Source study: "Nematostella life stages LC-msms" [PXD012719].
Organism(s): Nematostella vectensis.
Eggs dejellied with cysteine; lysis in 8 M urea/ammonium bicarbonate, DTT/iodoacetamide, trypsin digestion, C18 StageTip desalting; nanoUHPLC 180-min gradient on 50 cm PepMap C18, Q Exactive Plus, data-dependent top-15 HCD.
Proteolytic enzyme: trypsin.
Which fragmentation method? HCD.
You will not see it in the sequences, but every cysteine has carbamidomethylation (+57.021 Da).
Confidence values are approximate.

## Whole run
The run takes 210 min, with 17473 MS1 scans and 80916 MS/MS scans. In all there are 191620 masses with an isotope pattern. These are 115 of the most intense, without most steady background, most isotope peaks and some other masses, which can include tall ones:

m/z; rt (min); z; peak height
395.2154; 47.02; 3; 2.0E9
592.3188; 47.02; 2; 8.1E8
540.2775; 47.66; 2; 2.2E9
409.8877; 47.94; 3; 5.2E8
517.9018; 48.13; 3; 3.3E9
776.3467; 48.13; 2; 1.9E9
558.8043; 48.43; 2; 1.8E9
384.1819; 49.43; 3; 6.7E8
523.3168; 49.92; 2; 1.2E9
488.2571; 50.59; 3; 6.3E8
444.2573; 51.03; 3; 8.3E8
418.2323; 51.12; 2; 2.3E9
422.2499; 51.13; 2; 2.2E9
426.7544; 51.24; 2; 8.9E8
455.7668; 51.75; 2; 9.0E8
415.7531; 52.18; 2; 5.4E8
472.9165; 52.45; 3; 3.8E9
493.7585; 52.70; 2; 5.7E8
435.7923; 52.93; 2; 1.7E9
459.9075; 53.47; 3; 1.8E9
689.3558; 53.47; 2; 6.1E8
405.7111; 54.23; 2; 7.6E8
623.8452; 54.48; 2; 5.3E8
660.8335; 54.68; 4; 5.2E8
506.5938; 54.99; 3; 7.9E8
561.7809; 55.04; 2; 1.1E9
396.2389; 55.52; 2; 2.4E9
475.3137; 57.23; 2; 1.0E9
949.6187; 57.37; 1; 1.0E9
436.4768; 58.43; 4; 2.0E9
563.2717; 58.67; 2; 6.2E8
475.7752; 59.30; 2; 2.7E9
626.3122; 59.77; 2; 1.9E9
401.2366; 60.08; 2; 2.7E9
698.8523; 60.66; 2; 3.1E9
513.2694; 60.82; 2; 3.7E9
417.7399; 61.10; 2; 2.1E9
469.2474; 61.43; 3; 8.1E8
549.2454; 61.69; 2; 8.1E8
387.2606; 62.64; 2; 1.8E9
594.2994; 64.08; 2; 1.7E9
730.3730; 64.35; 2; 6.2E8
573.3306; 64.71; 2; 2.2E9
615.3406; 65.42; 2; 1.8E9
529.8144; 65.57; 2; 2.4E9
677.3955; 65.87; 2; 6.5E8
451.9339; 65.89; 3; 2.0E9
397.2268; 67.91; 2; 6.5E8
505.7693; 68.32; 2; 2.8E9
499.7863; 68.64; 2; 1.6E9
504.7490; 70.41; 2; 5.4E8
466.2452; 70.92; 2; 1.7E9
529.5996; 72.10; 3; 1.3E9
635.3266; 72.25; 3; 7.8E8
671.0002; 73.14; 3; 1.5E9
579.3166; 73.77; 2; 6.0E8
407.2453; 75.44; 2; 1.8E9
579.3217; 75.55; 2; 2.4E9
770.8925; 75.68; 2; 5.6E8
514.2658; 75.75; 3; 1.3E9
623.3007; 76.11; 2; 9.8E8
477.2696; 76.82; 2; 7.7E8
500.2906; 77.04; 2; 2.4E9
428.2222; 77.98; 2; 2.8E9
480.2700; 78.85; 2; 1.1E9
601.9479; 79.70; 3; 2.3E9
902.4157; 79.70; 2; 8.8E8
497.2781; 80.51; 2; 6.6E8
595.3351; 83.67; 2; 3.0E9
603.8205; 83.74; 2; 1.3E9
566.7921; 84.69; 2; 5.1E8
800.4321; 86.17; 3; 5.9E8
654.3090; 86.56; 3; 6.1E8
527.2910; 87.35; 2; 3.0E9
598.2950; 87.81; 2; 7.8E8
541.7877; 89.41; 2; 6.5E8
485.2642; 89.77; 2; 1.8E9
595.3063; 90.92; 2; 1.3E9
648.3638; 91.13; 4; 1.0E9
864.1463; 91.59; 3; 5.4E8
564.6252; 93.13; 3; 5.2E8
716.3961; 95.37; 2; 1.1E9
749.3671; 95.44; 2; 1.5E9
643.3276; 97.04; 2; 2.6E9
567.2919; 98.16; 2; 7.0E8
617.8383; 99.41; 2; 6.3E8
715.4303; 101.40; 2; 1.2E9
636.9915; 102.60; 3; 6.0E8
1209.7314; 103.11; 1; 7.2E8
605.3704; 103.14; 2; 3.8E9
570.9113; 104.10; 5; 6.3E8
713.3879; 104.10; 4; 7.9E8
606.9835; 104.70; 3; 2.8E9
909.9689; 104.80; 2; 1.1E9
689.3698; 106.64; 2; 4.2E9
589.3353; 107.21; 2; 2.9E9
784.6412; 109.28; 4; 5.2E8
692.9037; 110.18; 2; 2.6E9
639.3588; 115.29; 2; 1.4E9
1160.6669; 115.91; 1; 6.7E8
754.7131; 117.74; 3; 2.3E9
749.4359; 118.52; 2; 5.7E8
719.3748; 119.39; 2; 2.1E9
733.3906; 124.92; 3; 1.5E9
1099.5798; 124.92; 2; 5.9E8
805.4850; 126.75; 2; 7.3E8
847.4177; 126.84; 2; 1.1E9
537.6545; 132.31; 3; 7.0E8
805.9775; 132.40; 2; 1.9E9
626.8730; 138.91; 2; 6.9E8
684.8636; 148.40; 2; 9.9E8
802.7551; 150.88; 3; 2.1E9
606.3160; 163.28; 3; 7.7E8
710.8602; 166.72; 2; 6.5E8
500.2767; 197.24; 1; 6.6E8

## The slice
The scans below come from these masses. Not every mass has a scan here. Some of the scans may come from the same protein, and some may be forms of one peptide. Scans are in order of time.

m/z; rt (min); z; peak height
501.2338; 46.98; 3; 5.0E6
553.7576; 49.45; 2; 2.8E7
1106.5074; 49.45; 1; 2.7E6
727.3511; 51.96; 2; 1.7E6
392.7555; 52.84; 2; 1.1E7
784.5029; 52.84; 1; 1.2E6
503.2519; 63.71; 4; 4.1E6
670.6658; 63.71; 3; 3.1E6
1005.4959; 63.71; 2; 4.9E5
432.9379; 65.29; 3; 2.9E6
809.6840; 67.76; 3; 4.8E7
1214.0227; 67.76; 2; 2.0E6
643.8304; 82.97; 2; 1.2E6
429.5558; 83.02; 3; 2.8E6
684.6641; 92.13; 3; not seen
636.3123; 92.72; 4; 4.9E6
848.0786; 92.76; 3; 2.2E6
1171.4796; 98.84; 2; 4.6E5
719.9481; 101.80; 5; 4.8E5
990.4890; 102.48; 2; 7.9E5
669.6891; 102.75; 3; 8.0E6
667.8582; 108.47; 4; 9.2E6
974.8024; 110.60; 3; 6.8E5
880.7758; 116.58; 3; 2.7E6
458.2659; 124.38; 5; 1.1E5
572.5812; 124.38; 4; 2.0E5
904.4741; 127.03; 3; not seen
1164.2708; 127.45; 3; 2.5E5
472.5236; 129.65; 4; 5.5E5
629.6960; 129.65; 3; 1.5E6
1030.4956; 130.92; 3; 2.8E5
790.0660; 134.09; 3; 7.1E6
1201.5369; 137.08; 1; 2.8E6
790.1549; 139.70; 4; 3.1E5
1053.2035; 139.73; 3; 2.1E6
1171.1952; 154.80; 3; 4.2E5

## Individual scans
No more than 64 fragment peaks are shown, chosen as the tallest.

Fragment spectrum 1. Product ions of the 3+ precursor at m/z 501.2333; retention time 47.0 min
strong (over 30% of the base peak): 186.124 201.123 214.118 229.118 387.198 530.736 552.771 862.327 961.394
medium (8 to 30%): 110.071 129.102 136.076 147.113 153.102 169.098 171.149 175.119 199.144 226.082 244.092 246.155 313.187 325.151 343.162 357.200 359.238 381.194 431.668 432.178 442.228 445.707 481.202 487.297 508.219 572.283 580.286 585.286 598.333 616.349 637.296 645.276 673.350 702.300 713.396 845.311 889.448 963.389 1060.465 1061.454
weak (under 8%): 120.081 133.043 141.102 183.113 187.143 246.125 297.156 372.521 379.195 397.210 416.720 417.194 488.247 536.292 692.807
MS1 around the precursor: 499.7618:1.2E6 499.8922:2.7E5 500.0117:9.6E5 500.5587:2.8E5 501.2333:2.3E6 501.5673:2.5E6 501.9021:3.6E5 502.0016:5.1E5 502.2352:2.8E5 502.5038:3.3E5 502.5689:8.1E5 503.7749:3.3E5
Assigned peaks:
- y1 +K, 147.113
- y4 +SNC, 508.219
- y5 +H, 645.276
- y6 +G, 702.300
- y7 +C, 862.327
- y7 2+, 431.668
- y8 +V, 961.394
- y8 2+, 481.202
- y9 +V, 1060.465
- y9 2+, 530.736
- y11 2+ +NV, 637.296
- b2 +VE, 229.118
- b3 +N, 343.162
- b4 +V, 442.228
- y1-H2O, 129.102
- y7-NH3, 845.311
- y12-H2O 2+, 692.807
- b3-H2O, 325.151
- a2, 201.123
- VV-CO internal, 171.149
- NV-CO internal, 186.124
- VV internal, 199.144
- NV internal, 214.118
- EN-H2O internal, 226.082
- EN internal, 244.092
- NVV internal, 313.187
- imm(H), 110.071
- imm(C(cam)), 133.043
Best candidate: VENVVVCGHSNCK [high, 99%]
Protein: Carbonic anhydrase (NEMVEDRAFT_v1g186479, A7S717)

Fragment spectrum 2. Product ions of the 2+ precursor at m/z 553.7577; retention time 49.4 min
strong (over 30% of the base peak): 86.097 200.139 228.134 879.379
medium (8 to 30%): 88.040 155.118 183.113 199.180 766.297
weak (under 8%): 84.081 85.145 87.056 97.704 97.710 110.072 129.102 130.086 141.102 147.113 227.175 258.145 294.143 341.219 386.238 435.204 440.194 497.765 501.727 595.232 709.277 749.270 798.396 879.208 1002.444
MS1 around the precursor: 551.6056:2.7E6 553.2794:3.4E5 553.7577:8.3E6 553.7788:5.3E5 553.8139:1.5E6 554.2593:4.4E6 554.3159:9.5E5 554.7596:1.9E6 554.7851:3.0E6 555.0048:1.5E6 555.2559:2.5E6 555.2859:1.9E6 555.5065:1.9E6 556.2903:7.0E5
Assigned peaks:
- y1 +K, 147.113
- y3 +CQ, 435.204
- y4 +C, 595.232
- y5 +N, 709.277
- y6 +G, 766.297
- y7 +L, 879.379
- y7 2+, 440.194
- b2 +NI, 228.134
- b3 +L, 341.219
- y1-H2O, 129.102
- y1-NH3, 130.086
- y2-NH3, 258.145
- y6-NH3, 749.270
- a1, 87.056
- a2, 200.139
- IL-CO internal, 199.180
- IL internal, 227.175
- imm(K-NH3), 84.081
- imm(L/I), 86.097
Best candidate: NILGNCCQK [high, 99%]
Protein: N.vectensis toxin 7 (P0DQR3)

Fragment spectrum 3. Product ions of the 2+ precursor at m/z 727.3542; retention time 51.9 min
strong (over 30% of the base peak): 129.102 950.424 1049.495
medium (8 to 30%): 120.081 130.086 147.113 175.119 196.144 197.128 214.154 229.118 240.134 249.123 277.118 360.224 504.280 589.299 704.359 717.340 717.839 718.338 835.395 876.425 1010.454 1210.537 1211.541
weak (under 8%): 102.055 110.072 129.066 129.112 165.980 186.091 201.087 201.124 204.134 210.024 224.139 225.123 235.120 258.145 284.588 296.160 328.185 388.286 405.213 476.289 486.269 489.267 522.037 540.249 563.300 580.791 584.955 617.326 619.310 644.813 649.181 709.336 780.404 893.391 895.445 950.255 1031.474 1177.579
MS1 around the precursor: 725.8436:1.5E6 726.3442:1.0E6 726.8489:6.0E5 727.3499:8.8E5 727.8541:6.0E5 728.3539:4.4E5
Assigned peaks:
- y1 +K, 147.113
- y4 +GGV, 360.224
- y5 +E, 489.267
- y6 +Q, 617.326
- y7 +S, 704.359
- y8 +M, 835.395
- y9 +D, 950.424
- y10 +V, 1049.495
- y11 +K, 1177.579
- y11 2+, 589.299
- b2 +FE, 277.118
- b3 +K, 405.213
- b4 +V, 504.280
- b5 +D, 619.310
- y1-H2O, 129.102
- y1-NH3, 130.086
- y10-H2O, 1031.474
- y11-NH3 2+, 580.791
- y12-H2O 2+, 644.813
- b4-H2O, 486.269
- a2, 249.123
- a4, 476.289
- EK-H2O internal, 240.134
- EK internal, 258.145
- imm(E), 102.055
- imm(F), 120.081
Best candidate: FEKVDMSQEGGVK [high, 99%]
Protein: Carbonic anhydrase (NEMVEDRAFT_v1g186479, A7S717)

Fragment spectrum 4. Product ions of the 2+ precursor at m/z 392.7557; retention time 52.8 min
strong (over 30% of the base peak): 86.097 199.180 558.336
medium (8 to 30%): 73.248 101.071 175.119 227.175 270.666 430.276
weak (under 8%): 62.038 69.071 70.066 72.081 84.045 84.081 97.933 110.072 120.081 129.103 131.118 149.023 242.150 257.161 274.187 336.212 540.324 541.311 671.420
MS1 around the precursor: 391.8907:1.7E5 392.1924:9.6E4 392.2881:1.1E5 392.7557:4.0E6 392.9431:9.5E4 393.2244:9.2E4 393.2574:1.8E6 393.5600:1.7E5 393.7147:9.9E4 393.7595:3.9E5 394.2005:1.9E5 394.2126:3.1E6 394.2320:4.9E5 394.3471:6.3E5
Assigned peaks:
- y1 +R, 175.119
- y2 +V, 274.187
- y4 +GV, 430.276
- y5 +Q, 558.336
- y6 +L, 671.420
- y6 2+, 336.212
- b2 +IL, 227.175
- y2-NH3, 257.161
- y5-NH3, 541.311
- a2, 199.180
- LQ internal, 242.150
- imm(V), 72.081
- imm(Q-NH3), 84.045
- imm(L/I), 86.097
- imm(Q), 101.071
Best candidate: ILQGVVR [fairly high, 85%]; or LLQGVVR [very low, 15%]
I/L variants: identical fragment masses.
Protein: Carbonic anhydrase (NEMVEDRAFT_v1g186479, A7S717)

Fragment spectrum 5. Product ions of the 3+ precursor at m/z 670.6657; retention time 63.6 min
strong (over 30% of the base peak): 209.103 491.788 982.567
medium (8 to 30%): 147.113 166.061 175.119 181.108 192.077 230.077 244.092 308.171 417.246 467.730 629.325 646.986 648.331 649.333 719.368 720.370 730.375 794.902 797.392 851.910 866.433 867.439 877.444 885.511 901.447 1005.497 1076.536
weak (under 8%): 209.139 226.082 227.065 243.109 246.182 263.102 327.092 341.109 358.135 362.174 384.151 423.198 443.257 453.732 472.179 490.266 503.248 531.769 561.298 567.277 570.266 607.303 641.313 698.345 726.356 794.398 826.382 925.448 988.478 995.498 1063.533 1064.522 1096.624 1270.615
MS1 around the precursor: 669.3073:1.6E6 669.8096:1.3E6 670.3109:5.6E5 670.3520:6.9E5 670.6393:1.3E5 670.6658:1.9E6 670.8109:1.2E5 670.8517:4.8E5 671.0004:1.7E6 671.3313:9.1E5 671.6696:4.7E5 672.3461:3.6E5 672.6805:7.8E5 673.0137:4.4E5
Assigned peaks:
- y1 +K, 147.113
- y2 +V, 246.182
- y4 +GN, 417.246
- y6 +PD, 629.325
- y7 +T, 730.375
- y8 +F, 877.444
- y10 +AQ, 1076.536
- y11 2+ +H, 607.303
- y12 +G, 1270.615
- y15 2+ +FVA, 794.398
- y16 2+ +D, 851.910
- y17 2+ +V, 901.447
- y18 3+ +H, 646.986
- b2 +AH, 209.103
- b3 +V, 308.171
- b4 +D, 423.198
- b5 +F, 570.266
- b8 +VAG, 797.392
- b9 2+ +H, 467.730
- b10 +A, 1005.497
- b10 2+, 503.248
- b11 2+ +Q, 567.277
- y9-NH3, 988.478
- a2, 181.108
- DF internal, 263.102
- VDF internal, 362.174
- PDGN internal, 384.151
- y15 2+ iso1, 794.902
Best candidate: AHVDFVAGHAQFTPDGNVK [high, 99%]
Protein: Glutathione reductase (NEMVEDRAFT_v1g164144, A7RYC0)
Apparently also in the isolation window: DNNQFASASLDR [z=2] - y1 175.119, b2 230.077, b4 472.179, y5 561.298, y6 648.331, y7 719.368, y8 866.433

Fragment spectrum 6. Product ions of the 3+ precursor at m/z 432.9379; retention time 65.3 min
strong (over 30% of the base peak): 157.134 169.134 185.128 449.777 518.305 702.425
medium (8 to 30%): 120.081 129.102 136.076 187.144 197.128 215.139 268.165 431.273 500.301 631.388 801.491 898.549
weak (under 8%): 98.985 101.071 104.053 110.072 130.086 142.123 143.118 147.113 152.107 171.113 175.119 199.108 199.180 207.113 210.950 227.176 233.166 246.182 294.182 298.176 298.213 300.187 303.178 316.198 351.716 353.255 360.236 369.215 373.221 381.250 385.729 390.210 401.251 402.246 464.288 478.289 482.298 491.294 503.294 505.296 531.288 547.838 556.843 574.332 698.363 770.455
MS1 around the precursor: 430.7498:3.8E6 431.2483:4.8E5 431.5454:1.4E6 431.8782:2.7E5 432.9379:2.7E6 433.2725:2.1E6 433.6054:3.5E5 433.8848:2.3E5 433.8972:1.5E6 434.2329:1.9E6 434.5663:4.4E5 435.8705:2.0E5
Assigned peaks:
- y1 +K, 147.113
- y3 +GR, 360.236
- y4 +A, 431.273
- y5 +S, 518.305
- y6 +I, 631.388
- y6 2+, 316.198
- y7 +A, 702.425
- y7 2+, 351.716
- y8 +V, 801.491
- y8 2+, 401.251
- y9 +P, 898.549
- y9 2+, 449.777
- y10 2+ +T, 500.301
- y11 2+ +L, 556.843
- b2 +AL, 185.128
- b3 +L, 298.213
- y1-H2O, 129.102
- y1-NH3, 130.086
- y10-H2O 2+, 491.294
- y11-H2O 2+, 547.838
- b4-H2O, 381.250
- a2, 157.134
- VA-CO internal, 143.118
- PV-CO internal, 169.134
- VA internal, 171.113
- LT-CO internal, 187.144
- PV internal, 197.128
- TP internal, 199.108
- LL-CO internal, 199.180
- LT internal, 215.139
- LL internal, 227.176
- PVA internal, 268.165
- TPV internal, 298.176
- TPVA internal, 369.215
Best candidate: ALLTPVAISAGRK [high, 99%]
Protein: Glutathione reductase (NEMVEDRAFT_v1g164144, A7RYC0)

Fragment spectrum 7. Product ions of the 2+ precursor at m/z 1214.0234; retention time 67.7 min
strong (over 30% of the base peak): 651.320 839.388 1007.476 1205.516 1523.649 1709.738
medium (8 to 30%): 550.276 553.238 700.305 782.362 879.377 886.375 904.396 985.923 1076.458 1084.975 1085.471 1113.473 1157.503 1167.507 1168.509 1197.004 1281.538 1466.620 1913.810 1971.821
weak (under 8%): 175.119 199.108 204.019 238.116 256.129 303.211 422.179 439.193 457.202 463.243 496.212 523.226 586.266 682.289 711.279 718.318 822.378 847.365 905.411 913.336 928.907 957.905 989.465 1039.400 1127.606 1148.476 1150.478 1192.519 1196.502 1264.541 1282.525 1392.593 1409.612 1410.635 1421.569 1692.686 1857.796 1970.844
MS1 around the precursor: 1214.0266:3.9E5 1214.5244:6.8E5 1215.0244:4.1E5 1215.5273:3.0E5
Assigned peaks:
- y2 +RK, 303.211
- y3 +C, 463.243
- y4 +S, 550.276
- y5 +T, 651.320
- y6 +M, 782.362
- y7 +G, 839.388
- y9 +PA, 1007.476
- y10 +C, 1167.507
- y11 +N, 1281.538
- y12 +Q, 1409.612
- y13 +G, 1466.620
- y14 +G, 1523.649
- y15 +W, 1709.738
- y16 2+ +F, 928.907
- y17 +G, 1913.810
- y18 +G, 1970.844
- y18 2+, 985.923
- y20 2+ +PT, 1084.975
- y21 2+ +G, 1113.473
- b6, 457.202
- b9 +GGF, 718.318
- b10 +W, 904.396
- y9-H2O, 989.465
- y10-NH3, 1150.478
- y11-NH3, 1264.541
- y12-NH3, 1392.593
- y15-NH3, 1692.686
- y20-NH3 2+, 1076.458
- y22-NH3 2+, 1148.476
- b6-H2O, 439.193
- b7-H2O, 496.212
- b8-H2O, 553.238
- b9-H2O, 700.305
- b10-H2O, 886.375
- precursor-NH3 2+, 1205.516
- PT internal, 199.108
- GPT-H2O internal, 238.116
- GPT internal, 256.129
- y20 2+ iso1, 1085.471
- y10 iso1, 1168.509
Best candidate: GGSGPTGGFWGGQNCPAGMTSCRK [high, 99%]
Protein: N.vectensis toxin 7 (P0DQR3)

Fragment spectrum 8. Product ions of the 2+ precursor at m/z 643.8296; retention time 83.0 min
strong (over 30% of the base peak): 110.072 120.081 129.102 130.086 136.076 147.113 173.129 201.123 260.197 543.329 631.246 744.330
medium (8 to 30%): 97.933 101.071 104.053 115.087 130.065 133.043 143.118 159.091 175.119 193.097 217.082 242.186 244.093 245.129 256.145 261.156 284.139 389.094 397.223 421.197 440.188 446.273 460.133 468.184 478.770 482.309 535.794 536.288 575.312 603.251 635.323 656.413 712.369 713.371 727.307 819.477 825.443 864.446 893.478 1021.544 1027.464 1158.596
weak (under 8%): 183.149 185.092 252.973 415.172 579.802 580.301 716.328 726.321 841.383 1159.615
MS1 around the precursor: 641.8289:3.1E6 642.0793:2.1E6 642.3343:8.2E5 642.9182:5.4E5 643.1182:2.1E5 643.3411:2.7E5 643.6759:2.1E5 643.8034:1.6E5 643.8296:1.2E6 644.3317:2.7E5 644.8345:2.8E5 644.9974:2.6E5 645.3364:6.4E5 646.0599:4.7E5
Assigned peaks:
- y1 +K, 147.113
- y2 +L, 260.197
- y3 +W, 446.273
- y4 +P, 543.329
- y5 +I, 656.413
- y6 +Y, 819.477
- y7 2+ +H, 478.770
- y8 2+ +N, 535.794
- b2 +TD, 217.082
- b4 +NH, 468.184
- b5 +Y, 631.246
- b6 +I, 744.330
- b7 +P, 841.383
- b7 2+, 421.197
- b8 +W, 1027.464
- y1-H2O, 129.102
- y1-NH3, 130.086
- y2-H2O, 242.186
- b6-H2O, 726.321
- b6-NH3, 727.307
- a4, 440.188
- a5, 603.251
- precursor-NH3 2+, 635.323
- PW-CO internal, 256.145
- PW internal, 284.139
- IPW internal, 397.223
- NHY internal, 415.172
- imm(H), 110.072
- imm(Y), 136.076
- imm(W), 159.091
Best candidate: TDNHYIPWLK [high, 99%]
Protein: Carbonic anhydrase (NEMVEDRAFT_v1g186479, A7S717)

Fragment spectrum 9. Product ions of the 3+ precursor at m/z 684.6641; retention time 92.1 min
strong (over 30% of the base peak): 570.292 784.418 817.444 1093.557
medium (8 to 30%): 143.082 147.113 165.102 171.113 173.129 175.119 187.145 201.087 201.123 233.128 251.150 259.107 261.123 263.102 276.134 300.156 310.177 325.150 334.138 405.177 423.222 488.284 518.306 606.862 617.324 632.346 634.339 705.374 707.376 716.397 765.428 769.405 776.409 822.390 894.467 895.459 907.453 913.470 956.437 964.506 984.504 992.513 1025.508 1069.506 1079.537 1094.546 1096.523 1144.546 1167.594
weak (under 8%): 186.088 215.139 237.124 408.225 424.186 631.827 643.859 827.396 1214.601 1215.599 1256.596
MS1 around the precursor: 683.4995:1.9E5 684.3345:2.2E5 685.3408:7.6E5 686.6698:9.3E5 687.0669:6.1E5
Assigned peaks:
- y1 +K, 147.113
- y2 +Y, 310.177
- y3 2+ +Y, 237.124
- y4 +P, 570.292
- y6 +TL, 784.418
- y7 +E, 913.470
- y8 +A, 984.504
- y9 +C, 1144.546
- b5, 634.339
- b6 +A, 705.374
- b7 +A, 776.409
- b8 +M, 907.453
- y7-H2O, 895.459
- PYY internal, 424.186
Best candidate: KIMFNAAMCAETLPYYK selected as M+1 [high, 99%]
Protein: Glutathione reductase (NEMVEDRAFT_v1g164144, A7RYC0)

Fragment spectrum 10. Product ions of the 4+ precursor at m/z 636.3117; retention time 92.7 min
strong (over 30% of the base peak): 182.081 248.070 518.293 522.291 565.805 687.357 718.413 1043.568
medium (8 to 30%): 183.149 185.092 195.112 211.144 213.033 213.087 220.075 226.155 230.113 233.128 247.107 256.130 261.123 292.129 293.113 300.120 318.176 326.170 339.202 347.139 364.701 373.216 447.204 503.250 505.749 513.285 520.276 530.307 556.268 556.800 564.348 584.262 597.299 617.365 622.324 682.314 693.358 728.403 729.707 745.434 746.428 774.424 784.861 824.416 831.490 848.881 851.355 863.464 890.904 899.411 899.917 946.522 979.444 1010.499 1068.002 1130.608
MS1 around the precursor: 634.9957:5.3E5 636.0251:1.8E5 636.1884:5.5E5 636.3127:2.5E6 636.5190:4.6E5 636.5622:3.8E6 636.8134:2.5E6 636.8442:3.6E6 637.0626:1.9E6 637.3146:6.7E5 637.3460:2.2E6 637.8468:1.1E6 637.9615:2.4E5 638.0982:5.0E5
Assigned peaks:
- y1 +Y, 182.081
- y4 +PLQ, 520.276
- y6 2+ +PK, 373.216
- b2 +SC, 248.070
- b3 +V, 347.139
- b7, 851.355
- b8 +K, 979.444
- b14 2+, 848.881
- b15 2+ +T, 899.411
- y2-H2O, 292.129
- y2-NH3, 293.113
- y4-NH3, 503.250
- y6-NH3, 728.403
- y6-NH3 2+, 364.701
- b12-H2O 2+, 682.314
- b15-NH3 2+, 890.904
- a2, 220.075
- PLQ internal, 339.202
- PKPLQ internal, 564.348
- b15 2+ iso1, 899.917
Best candidate: SCVYGHFKPGFTWETPKPLQY [fairly high, 90%]
Protein: S-adenosylmethionine synthase (NEMVEDRAFT_v1g237177, A7SEP5)

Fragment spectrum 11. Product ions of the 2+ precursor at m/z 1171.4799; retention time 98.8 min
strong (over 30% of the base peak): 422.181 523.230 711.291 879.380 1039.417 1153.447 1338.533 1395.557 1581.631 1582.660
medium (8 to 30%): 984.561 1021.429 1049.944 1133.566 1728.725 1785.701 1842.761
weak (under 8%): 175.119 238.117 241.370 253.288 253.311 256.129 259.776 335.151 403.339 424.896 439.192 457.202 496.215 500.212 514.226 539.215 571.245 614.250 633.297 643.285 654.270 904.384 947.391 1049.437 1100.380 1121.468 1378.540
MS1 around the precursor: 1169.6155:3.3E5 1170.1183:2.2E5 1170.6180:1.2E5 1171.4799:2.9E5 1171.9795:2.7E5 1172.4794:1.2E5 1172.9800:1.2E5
Assigned peaks:
- y1 +R, 175.119
- y2 +C, 335.151
- y3 +S, 422.181
- y4 +T, 523.230
- y5 +M, 654.270
- y6 +G, 711.291
- y8 +PA, 879.380
- y9 +C, 1039.417
- y10 +N, 1153.447
- y12 +GQ, 1338.533
- y13 +G, 1395.557
- y14 +W, 1581.631
- y15 +F, 1728.725
- y16 +G, 1785.701
- y17 +G, 1842.761
- y20 2+ +GPT, 1049.437
- y22 2+ +GS, 1121.468
- b6, 500.212
- b8 +GG, 614.250
- b10 +FW, 947.391
- y13-NH3, 1378.540
- b7-H2O, 539.215
- GPT-H2O internal, 238.117
- GPT internal, 256.129
Best candidate: [Carbamyl]-GGSGPTGGFWGGQNCPAGMTSCR [low, 55%]
Protein: N.vectensis toxin 7 (P0DQR3), if the peptide is right

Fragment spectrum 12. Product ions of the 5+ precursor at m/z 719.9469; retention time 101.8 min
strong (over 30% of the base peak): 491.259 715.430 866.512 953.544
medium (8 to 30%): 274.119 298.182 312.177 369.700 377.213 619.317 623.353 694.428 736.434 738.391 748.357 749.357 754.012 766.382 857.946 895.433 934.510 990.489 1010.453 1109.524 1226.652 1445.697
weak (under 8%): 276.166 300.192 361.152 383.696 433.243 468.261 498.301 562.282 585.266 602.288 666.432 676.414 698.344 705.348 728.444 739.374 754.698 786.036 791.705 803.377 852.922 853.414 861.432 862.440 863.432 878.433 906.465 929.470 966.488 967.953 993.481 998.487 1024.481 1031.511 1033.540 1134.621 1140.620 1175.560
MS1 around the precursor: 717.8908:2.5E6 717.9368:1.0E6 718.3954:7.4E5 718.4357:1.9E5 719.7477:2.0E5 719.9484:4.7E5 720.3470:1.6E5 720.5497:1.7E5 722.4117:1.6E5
Assigned peaks:
- y2 +TR, 276.166
- y3 +T, 377.213
- y4 +N, 491.259
- y5 +Q, 619.317
- y6 +F, 766.382
- y6 2+, 383.696
- y7 +E, 895.433
- y8 +D, 1010.453
- y9 +V, 1109.524
- y15 2+, 857.946
- b21 3+, 754.012
- b22 3+ +I, 791.705
- y5-NH3, 602.288
- y6-NH3, 749.357
- y16-H2O 2+, 906.465
- b19-H2O 2+, 1024.481
Best candidate: NPNTNNLGLEHMGIEMDKGGHIIVDEFQNTTR selected as M+1 [medium, 65%]; or N[Deamidated]PNTNNLGLEHMGIEMDKGGHIIVDEFQNTTR [very low, 10%]; or NPNTN[Deamidated]NLGLEHMGIEMDKGGHIIVDEFQNTTR [very low, 5%]
The 1 Da shift has two readings: isotope or deamidation.
Protein: Glutathione reductase (NEMVEDRAFT_v1g164144, A7RYC0), if the peptide is right

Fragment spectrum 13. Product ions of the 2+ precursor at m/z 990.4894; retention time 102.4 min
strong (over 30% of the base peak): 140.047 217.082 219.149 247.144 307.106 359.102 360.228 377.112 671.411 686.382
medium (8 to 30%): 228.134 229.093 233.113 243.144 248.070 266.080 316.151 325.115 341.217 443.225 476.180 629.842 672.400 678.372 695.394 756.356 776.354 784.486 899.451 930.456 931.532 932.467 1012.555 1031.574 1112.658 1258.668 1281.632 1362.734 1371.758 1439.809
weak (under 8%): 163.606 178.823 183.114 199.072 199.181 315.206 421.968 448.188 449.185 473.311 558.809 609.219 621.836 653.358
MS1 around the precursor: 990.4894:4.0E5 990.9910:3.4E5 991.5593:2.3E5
Assigned peaks:
- y2 +VD, 233.113
- y4 +SE, 449.185
- y5 +C, 609.219
- b2 +FV, 247.144
- b3 +L, 360.228
- b4 +I, 473.311
- b8, 931.532
- b11 +VNN, 1258.668
- b11 2+, 629.842
- b12 +L, 1371.758
- b12 2+, 686.382
- a2, 219.149
- DT-H2O internal, 199.072
- DT internal, 217.082
- IN internal, 228.134
- NN internal, 229.093
- NK internal, 243.144
- CS internal, 248.070
- DTV internal, 316.151
- LIN internal, 341.217
- CSE-H2O internal, 359.102
- CSE internal, 377.112
- CSEV internal, 476.180
Best candidate: FVLINKDTVNNLCSEVD [high, 99%]
Protein: Carbonic anhydrase (NEMVEDRAFT_v1g186479, A7S717)

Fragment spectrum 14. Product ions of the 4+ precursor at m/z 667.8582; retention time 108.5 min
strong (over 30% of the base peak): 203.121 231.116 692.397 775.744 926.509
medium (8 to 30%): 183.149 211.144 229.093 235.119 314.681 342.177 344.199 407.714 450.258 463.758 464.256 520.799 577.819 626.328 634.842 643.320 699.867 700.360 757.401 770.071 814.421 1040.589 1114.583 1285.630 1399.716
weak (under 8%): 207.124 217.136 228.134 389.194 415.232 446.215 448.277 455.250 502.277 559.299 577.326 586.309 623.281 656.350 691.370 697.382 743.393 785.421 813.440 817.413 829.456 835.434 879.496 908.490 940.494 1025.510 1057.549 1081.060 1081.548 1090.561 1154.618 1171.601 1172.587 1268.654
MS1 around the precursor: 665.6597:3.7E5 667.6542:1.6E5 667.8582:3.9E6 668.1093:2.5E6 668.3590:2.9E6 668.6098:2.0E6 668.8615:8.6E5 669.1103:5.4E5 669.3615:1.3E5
Assigned peaks:
- y4, 448.277
- y6 +PF, 692.397
- y7 +H, 829.456
- y7 2+, 415.232
- y8 +P, 926.509
- y8 2+, 463.758
- y9 +M, 1057.549
- y10 +N, 1171.601
- y11 +N, 1285.630
- y11 2+, 643.320
- y12 2+ +I, 699.867
- y15 2+ +TGL, 835.434
- y21 2+, 1114.583
- y21 3+, 743.393
- y22 3+ +P, 775.744
- y23 3+ +L, 813.440
- b2 +VM, 231.116
- b3 +L, 344.199
- y8-H2O, 908.490
- y8-NH3 2+, 455.250
- a2, 203.121
- LP-CO internal, 183.149
- PH-CO internal, 207.124
- LP internal, 211.144
- IN internal, 228.134
- NN internal, 229.093
- PH internal, 235.119
- INN internal, 342.177
- PPGH internal, 389.194
- PPGHG internal, 446.215
- PGHGPI internal, 559.299
Best candidate: VMLPPGHGPITGLINNMPHPFSTLK [high, 99%]
Protein: FAS1 domain-containing protein (NEMVEDRAFT_v1g170371, A7SGF7)

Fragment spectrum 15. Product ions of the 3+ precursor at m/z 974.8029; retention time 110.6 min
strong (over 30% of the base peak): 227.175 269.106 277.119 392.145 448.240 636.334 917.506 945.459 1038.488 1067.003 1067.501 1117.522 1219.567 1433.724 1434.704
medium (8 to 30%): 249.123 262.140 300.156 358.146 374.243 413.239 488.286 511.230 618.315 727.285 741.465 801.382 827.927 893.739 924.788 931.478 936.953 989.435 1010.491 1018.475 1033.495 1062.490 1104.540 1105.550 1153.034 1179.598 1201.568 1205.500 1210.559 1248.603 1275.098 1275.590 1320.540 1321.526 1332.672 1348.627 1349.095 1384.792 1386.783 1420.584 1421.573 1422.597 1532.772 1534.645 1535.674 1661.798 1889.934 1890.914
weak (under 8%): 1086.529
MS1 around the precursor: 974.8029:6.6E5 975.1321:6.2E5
Assigned peaks:
- y2 +DK, 262.140
- y4 +SV, 448.240
- y10, 1104.540
- y11 +D, 1219.567
- y12 +I, 1332.672
- y13 +T, 1433.724
- y14 +V, 1532.772
- y15 +E, 1661.798
- y17 +PM, 1889.934
- y17 2+, 945.459
- y19 2+ +GE, 1038.488
- y20 2+ +G, 1067.003
- y21 2+ +T, 1117.522
- y22 2+ +A, 1153.034
- y23 2+ +D, 1210.559
- y24 2+ +E, 1275.098
- y25 2+ +F, 1348.627
- b2 +LL, 227.175
- b3 +F, 374.243
- b5 +ED, 618.315
- b10, 1033.495
- y10-H2O, 1086.529
- y11-H2O, 1201.568
- y17-NH3 2+, 936.953
- FE-CO internal, 249.123
- FE internal, 277.119
- FED internal, 392.145
- y20 2+ iso1, 1067.501
- y10 iso1, 1105.550
- y24 2+ iso1, 1275.590
Best candidate: LLFEDATGGEPMEVTIDEGNKLDSVDK [high, 99%]
Protein: Carbonic anhydrase (NEMVEDRAFT_v1g186479, A7S717)

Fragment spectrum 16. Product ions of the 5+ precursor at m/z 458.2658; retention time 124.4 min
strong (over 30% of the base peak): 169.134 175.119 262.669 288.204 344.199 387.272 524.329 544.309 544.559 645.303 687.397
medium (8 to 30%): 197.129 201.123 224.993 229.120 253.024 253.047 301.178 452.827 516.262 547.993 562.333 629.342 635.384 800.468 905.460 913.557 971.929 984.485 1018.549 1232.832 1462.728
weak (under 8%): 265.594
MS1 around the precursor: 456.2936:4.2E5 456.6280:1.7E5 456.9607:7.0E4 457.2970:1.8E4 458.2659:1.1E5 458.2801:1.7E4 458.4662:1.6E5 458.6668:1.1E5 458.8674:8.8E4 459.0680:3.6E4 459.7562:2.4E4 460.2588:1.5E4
Assigned peaks:
- y1 +R, 175.119
- y2 +I, 288.204
- y3 +V, 387.272
- y4 +H, 524.329
- y4 2+, 262.669
- y5 +Y, 687.397
- y5 2+, 344.199
- y6 +L, 800.468
- y7 +L, 913.557
- y10 2+ +KEV, 635.384
- b3 2+ +LMR, 201.123
- b4 +D, 516.262
- b5 +I, 629.342
- b7 +EF, 905.460
- b8 +L, 1018.549
- y9-H2O 2+, 562.333
- DI internal, 229.120
Best candidate: LMRDIEFLKEVLLYHVIR [high, 99%]
Protein: FAS1 domain-containing protein (NEMVEDRAFT_v1g170371, A7SGF7)

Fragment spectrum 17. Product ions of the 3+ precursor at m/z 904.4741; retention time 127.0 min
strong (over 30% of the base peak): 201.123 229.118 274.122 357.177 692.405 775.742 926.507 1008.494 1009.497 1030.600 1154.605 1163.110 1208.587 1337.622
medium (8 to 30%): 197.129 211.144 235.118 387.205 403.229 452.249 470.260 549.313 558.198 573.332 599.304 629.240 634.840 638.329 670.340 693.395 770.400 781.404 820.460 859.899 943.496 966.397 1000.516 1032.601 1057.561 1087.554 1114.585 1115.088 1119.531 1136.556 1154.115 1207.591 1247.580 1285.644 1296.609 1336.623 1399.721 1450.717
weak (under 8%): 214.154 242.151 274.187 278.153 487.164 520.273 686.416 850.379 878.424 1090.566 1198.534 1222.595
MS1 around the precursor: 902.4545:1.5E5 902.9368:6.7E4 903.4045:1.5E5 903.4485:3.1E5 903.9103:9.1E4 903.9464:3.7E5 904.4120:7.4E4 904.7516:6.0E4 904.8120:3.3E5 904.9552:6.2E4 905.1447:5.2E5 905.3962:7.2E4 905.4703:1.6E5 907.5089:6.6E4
Assigned peaks:
- y8, 926.507
- y11 +NNM, 1285.644
- y21 2+, 1114.585
- y22 2+ +P, 1163.110
- y22 3+, 775.742
- b2 +[Carbamyl]-VM, 274.122
- b3 +L, 387.205
- b6 +PPG, 638.329
- y9-H2O 2+, 520.273
- y22-H2O 2+, 1154.115
- y22-NH3 2+, 1154.605
- y21 2+ iso1, 1115.088
Best candidate: [Carbamyl]-VMLPPGHGPITGLINNMPHPFSTLK [very low, 35%]
Protein: FAS1 domain-containing protein (NEMVEDRAFT_v1g170371, A7SGF7), if the peptide is right

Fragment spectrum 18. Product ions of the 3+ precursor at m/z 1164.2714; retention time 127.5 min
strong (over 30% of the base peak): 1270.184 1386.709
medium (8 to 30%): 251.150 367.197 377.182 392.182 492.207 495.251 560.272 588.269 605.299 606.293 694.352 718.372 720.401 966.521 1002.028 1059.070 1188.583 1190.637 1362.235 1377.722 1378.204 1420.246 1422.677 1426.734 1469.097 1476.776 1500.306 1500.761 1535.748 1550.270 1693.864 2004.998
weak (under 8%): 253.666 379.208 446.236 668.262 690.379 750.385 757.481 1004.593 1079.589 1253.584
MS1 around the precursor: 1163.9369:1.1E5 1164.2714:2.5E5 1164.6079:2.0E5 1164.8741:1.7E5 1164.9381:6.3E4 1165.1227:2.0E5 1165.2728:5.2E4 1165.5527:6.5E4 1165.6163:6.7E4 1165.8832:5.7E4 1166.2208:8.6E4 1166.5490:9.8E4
Assigned peaks:
- y3 +YGK, 367.197
- y4 +Q, 495.251
- y6 +AQ, 694.352
- y13, 1422.677
- y14 +I, 1535.748
- y16 +GT, 1693.864
- y19 +PTI, 2004.998
- y22 2+ +FSH, 1188.583
- y26 2+, 1386.709
- y28 2+ +NI, 1500.306
- b3 +LDY, 392.182
- b5 +VN, 605.299
- b6 +I, 718.372
- y5-NH3, 606.293
- y26-H2O 2+, 1377.722
- y26-NH3 2+, 1378.204
- b5-NH3, 588.269
- a6, 690.379
- YVN internal, 377.182
- DYVN internal, 492.207
Best candidate: LDYVNIPTVVFSHPTIGTIGLTEEQAAQQYGK selected as M+1 [fairly high, 90%]
Protein: Glutathione reductase (NEMVEDRAFT_v1g164144, A7RYC0)

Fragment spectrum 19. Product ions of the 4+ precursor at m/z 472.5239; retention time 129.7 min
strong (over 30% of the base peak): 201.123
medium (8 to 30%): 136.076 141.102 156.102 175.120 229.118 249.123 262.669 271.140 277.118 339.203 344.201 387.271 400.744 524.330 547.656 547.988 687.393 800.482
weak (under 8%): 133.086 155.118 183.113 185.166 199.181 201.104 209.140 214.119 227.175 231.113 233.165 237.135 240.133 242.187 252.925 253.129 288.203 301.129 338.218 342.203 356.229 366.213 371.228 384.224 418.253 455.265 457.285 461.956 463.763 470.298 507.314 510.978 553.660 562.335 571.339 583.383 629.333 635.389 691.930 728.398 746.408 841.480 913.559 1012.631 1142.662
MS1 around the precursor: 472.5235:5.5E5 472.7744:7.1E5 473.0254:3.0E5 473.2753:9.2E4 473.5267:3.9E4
Against scan 16, the neutral mass is about 400.23 Da lighter. Shared peaks include that scan's y3, y4, y4 2+, y5, y5 2+, y6, y7 and y10 2+. Moved by the same mass: scan 16's b5 to 229.118 (b2 here).
Assigned peaks:
- y1 +R, 175.120
- y2 +I, 288.203
- y3 +V, 387.271
- y4 +H, 524.330
- y4 2+, 262.669
- y5 +Y, 687.393
- y5 2+, 344.201
- y6 +L, 800.482
- y6 2+, 400.744
- y7 +L, 913.559
- y7 2+, 457.285
- y8 +V, 1012.631
- y8 3+, 338.218
- y9 2+ +E, 571.339
- y10 2+ +K, 635.389
- y11 2+ +L, 691.930
- y13 3+ +EF, 553.660
- b2 +DI, 229.118
- b6, 746.408
- y9-H2O 2+, 562.335
- b6-H2O, 728.398
- a2, 201.123
- LL-CO internal, 199.181
- HV-CO internal, 209.140
- LL internal, 227.175
- HV internal, 237.135
- LK internal, 242.187
- EF-CO internal, 249.123
- EF internal, 277.118
- YH internal, 301.129
- EVL internal, 342.203
- LKE internal, 371.228
- LKEV internal, 470.298
- imm(Y), 136.076
Best candidate: DIEFLKEVLLYHVIR [high, 99%]
Protein: FAS1 domain-containing protein (NEMVEDRAFT_v1g170371, A7SGF7)

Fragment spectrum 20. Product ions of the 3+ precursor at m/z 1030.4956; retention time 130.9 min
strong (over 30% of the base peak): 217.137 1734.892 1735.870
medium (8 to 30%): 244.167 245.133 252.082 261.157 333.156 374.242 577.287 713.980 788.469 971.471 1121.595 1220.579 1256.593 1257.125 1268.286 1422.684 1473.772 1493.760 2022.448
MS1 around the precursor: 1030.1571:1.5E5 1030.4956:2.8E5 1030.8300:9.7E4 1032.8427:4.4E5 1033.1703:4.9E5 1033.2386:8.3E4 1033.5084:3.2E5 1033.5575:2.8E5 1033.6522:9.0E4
Assigned peaks:
- y2 +NK, 261.157
- y3 +L, 374.242
- y4 2+ +I, 244.167
- y14, 1734.892
- y20 2+, 1220.579
- b2 +IM, 245.133
- b5 +FNA, 577.287
- a2, 217.137
- FNA internal, 333.156
Best candidate: IMFNAAMCAETLPYYKDYGFDVILNK selected as M+2 [fairly high, 85%]
Protein: Glutathione reductase (NEMVEDRAFT_v1g164144, A7RYC0)

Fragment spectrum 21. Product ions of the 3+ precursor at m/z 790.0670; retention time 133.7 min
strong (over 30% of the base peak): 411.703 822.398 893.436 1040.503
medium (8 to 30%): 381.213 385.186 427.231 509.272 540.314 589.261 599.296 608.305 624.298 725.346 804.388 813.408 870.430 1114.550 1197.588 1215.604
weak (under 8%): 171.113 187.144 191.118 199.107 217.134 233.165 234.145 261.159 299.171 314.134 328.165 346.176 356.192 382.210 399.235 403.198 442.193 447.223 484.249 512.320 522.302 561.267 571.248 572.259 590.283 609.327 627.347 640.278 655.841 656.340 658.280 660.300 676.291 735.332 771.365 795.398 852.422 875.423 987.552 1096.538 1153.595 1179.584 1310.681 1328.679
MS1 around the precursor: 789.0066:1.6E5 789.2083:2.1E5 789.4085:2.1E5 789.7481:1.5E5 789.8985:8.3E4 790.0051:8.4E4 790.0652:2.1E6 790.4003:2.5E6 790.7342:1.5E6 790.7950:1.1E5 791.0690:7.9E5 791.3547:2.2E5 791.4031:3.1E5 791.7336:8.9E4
Assigned peaks:
- y2 +SK, 234.145
- y3 +F, 381.213
- y5 +GA, 509.272
- y6 +D, 624.298
- y7 +T, 725.346
- y8 +P, 822.398
- y8 2+, 411.703
- y9 +A, 893.436
- y9 2+, 447.223
- y10 +F, 1040.503
- y11 +I, 1153.595
- b4, 299.171
- b5 +G, 356.192
- b6 +A, 427.231
- b7 +L, 540.314
- b8 +S, 627.347
- b10 +GE, 813.408
- b11 +G, 870.430
- b13 +PF, 1114.550
- b14 +T, 1215.604
- b15 +I, 1328.679
- y8-H2O, 804.388
- y9-H2O, 875.423
- b7-H2O, 522.302
- b10-H2O, 795.398
- b11-H2O, 852.422
- b13-H2O, 1096.538
- b14-H2O, 1197.588
- b15-H2O, 1310.681
- a6, 399.235
- a7, 512.320
- GL internal, 171.113
- PT internal, 199.107
- IF-CO internal, 233.165
- IF internal, 261.159
- PTD internal, 314.134
- PFT-H2O internal, 328.165
- PFT internal, 346.176
- GPFT internal, 403.198
- PTDGA internal, 442.193
- PTDGAF internal, 589.261
Best candidate: AGLGGALSGEGPFTIFAPTDGAFSK [high, 99%]
Protein: FAS1 domain-containing protein (NEMVEDRAFT_v1g170371, A7SGF7)

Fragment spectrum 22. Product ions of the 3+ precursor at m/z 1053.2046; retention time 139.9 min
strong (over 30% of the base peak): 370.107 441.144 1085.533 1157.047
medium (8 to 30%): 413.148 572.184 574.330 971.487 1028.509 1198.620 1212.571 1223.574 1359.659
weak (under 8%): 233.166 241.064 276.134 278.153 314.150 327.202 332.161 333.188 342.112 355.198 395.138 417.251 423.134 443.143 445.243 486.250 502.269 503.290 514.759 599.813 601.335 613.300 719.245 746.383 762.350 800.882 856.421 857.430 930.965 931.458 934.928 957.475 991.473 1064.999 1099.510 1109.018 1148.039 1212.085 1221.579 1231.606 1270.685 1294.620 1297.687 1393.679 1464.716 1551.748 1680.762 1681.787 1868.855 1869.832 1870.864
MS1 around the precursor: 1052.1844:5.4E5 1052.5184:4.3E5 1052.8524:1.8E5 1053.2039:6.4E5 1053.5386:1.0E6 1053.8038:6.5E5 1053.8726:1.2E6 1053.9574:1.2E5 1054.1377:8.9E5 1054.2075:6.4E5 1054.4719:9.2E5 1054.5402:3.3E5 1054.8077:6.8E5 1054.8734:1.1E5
Assigned peaks:
- y3 +TGR, 333.188
- y5 +GL, 503.290
- y6 +A, 574.330
- y8 +GD, 746.383
- y10 +PQ, 971.487
- y10 2+, 486.250
- y11 +G, 1028.509
- y11 2+, 514.759
- y12 +G, 1085.533
- y13 +I, 1198.620
- y13 2+, 599.813
- y14 +V, 1297.687
- b10, 1231.606
- b11 +Q, 1359.659
- b14 2+ +PSG, 800.882
- b15 2+ +L, 857.430
- b16 2+ +F, 930.965
- y9-H2O, 856.421
- a2, 233.166
- VIGG internal, 327.202
- PSGL internal, 355.198
- GLFV internal, 417.251
- PSGLF internal, 502.269
- PSGLFV internal, 601.335
- b16 2+ iso1, 931.458
Best candidate: FLDEDTIFHLQPSGLFVIGGPQGDAGLTGR [fairly high, 90%]
Protein: S-adenosylmethionine synthase (NEMVEDRAFT_v1g237177, A7SEP5)

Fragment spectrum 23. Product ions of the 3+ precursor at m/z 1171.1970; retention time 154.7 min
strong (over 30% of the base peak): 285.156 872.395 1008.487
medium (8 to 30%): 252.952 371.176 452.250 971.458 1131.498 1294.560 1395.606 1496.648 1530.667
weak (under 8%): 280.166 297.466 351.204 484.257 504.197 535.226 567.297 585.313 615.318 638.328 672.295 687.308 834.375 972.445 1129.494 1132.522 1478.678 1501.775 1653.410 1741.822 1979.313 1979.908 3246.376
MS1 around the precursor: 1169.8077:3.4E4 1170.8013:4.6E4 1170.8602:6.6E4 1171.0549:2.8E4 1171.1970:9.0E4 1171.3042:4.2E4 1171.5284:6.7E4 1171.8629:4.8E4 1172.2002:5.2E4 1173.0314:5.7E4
Assigned peaks:
- y3 +FGK, 351.204
- y4 +T, 452.250
- y5 +Y, 615.318
- y7 +PC, 872.395
- y8 +V, 971.458
- y9 +C, 1131.498
- y10 +Y, 1294.560
- y11 +T, 1395.606
- y12 +T, 1496.648
- y16, 1979.908
- b14, 1530.667
- b7-NH3, 687.308
- b8-NH3, 834.375
- NGL internal, 285.156
- PLC internal, 371.176
- IPLC internal, 484.257
Best candidate: GQFSNGLFGCFSDIPLCLTTYCVPCYTFGK selected as M+2 [fairly high, 85%]; or GQFSN[Deamidated]GLFGCFSDIPLCLTTYCVPCYTFGK selected as M+1 [very low, 5%]
The 1 Da shift has two readings: isotope or deamidation.
Protein: Uncharacterized protein (NEMVEDRAFT_v1g245689, A7SJK5)

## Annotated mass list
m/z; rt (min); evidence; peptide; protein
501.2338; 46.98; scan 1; VENVVVCGHSNCK; Carbonic anhydrase (A7S717)
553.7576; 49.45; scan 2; NILGNCCQK; N.vectensis toxin 7 (P0DQR3)
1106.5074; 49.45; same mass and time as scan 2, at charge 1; NILGNCCQK; N.vectensis toxin 7 (P0DQR3)
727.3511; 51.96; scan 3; FEKVDMSQEGGVK; Carbonic anhydrase (A7S717)
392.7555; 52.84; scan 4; ILQGVVR; Carbonic anhydrase (A7S717)
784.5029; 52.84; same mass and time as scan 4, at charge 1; ILQGVVR; Carbonic anhydrase (A7S717)
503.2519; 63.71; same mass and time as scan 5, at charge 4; AHVDFVAGHAQFTPDGNVK; Glutathione reductase (A7RYC0)
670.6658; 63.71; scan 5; AHVDFVAGHAQFTPDGNVK; Glutathione reductase (A7RYC0)
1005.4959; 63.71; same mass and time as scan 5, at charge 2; AHVDFVAGHAQFTPDGNVK; Glutathione reductase (A7RYC0)
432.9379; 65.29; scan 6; ALLTPVAISAGRK; Glutathione reductase (A7RYC0)
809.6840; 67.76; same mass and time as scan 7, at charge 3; GGSGPTGGFWGGQNCPAGMTSCRK; N.vectensis toxin 7 (P0DQR3)
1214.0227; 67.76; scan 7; GGSGPTGGFWGGQNCPAGMTSCRK; N.vectensis toxin 7 (P0DQR3)
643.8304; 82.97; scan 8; TDNHYIPWLK; Carbonic anhydrase (A7S717)
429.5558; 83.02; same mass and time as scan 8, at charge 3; TDNHYIPWLK; Carbonic anhydrase (A7S717)
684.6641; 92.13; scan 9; KIMFNAAMCAETLPYYK selected as M+1; Glutathione reductase (A7RYC0)
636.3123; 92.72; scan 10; SCVYGHFKPGFTWETPKPLQY; S-adenosylmethionine synthase (A7SEP5)
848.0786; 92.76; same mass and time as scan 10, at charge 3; SCVYGHFKPGFTWETPKPLQY; S-adenosylmethionine synthase (A7SEP5)
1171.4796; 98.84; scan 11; [Carbamyl]-GGSGPTGGFWGGQNCPAGMTSCR (uncertain); N.vectensis toxin 7 (P0DQR3), if the peptide is right
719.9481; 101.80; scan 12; NPNTNNLGLEHMGIEMDKGGHIIVDEFQNTTR selected as M+1 (uncertain); Glutathione reductase (A7RYC0), if the peptide is right
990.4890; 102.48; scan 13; FVLINKDTVNNLCSEVD; Carbonic anhydrase (A7S717)
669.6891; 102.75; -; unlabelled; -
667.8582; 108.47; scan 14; VMLPPGHGPITGLINNMPHPFSTLK; FAS1 domain-containing protein (A7SGF7)
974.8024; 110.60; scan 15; LLFEDATGGEPMEVTIDEGNKLDSVDK; Carbonic anhydrase (A7S717)
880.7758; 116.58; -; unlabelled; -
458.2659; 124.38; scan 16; LMRDIEFLKEVLLYHVIR; FAS1 domain-containing protein (A7SGF7)
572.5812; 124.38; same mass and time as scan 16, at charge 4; LMRDIEFLKEVLLYHVIR; FAS1 domain-containing protein (A7SGF7)
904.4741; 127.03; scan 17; [Carbamyl]-VMLPPGHGPITGLINNMPHPFSTLK (only a guess); FAS1 domain-containing protein (A7SGF7), if the peptide is right
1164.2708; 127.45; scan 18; LDYVNIPTVVFSHPTIGTIGLTEEQAAQQYGK selected as M+1; Glutathione reductase (A7RYC0)
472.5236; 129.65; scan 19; DIEFLKEVLLYHVIR; FAS1 domain-containing protein (A7SGF7)
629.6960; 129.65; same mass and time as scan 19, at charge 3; DIEFLKEVLLYHVIR; FAS1 domain-containing protein (A7SGF7)
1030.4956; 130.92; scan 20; IMFNAAMCAETLPYYKDYGFDVILNK selected as M+2; Glutathione reductase (A7RYC0)
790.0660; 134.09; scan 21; AGLGGALSGEGPFTIFAPTDGAFSK; FAS1 domain-containing protein (A7SGF7)
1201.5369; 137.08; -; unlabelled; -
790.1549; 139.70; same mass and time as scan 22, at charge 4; FLDEDTIFHLQPSGLFVIGGPQGDAGLTGR; S-adenosylmethionine synthase (A7SEP5)
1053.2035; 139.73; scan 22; FLDEDTIFHLQPSGLFVIGGPQGDAGLTGR; S-adenosylmethionine synthase (A7SEP5)
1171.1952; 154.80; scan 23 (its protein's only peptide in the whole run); GQFSNGLFGCFSDIPLCLTTYCVPCYTFGK selected as M+2; Uncharacterized protein (A7SJK5) (rests on one peptide)

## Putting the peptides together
- Scans 1, 3, 4, 8, 13 and 15: 6 peptides of Carbonic anhydrase (NEMVEDRAFT_v1g186479, A7S717). These scans cover residues 4-10, 94-106, 118-127, 137-176 and 228-244 of its 244 residues.
- Scans 2 and 7: 2 peptides of N.vectensis toxin 7 (P0DQR3). These scans cover residues 48-80 of its 89 residues. Scan 11 may belong here too.
- Scans 5, 6, 9, 18 and 20: 5 peptides of Glutathione reductase (NEMVEDRAFT_v1g164144, A7RYC0). These scans cover residues 53-79, 107-125, 315-327 and 341-372 of its 457 residues. Scan 12 may belong here too.
- Scans 10 and 22: 2 peptides of S-adenosylmethionine synthase (NEMVEDRAFT_v1g237177, A7SEP5). These scans cover residues 248-277 and 387-407 of its 407 residues.
- Scans 14, 16, 19 and 21: 4 peptides of FAS1 domain-containing protein (NEMVEDRAFT_v1g170371, A7SGF7). These scans cover residues 27-44, 104-128 and 134-158 of its 249 residues. Scan 17 may belong here too.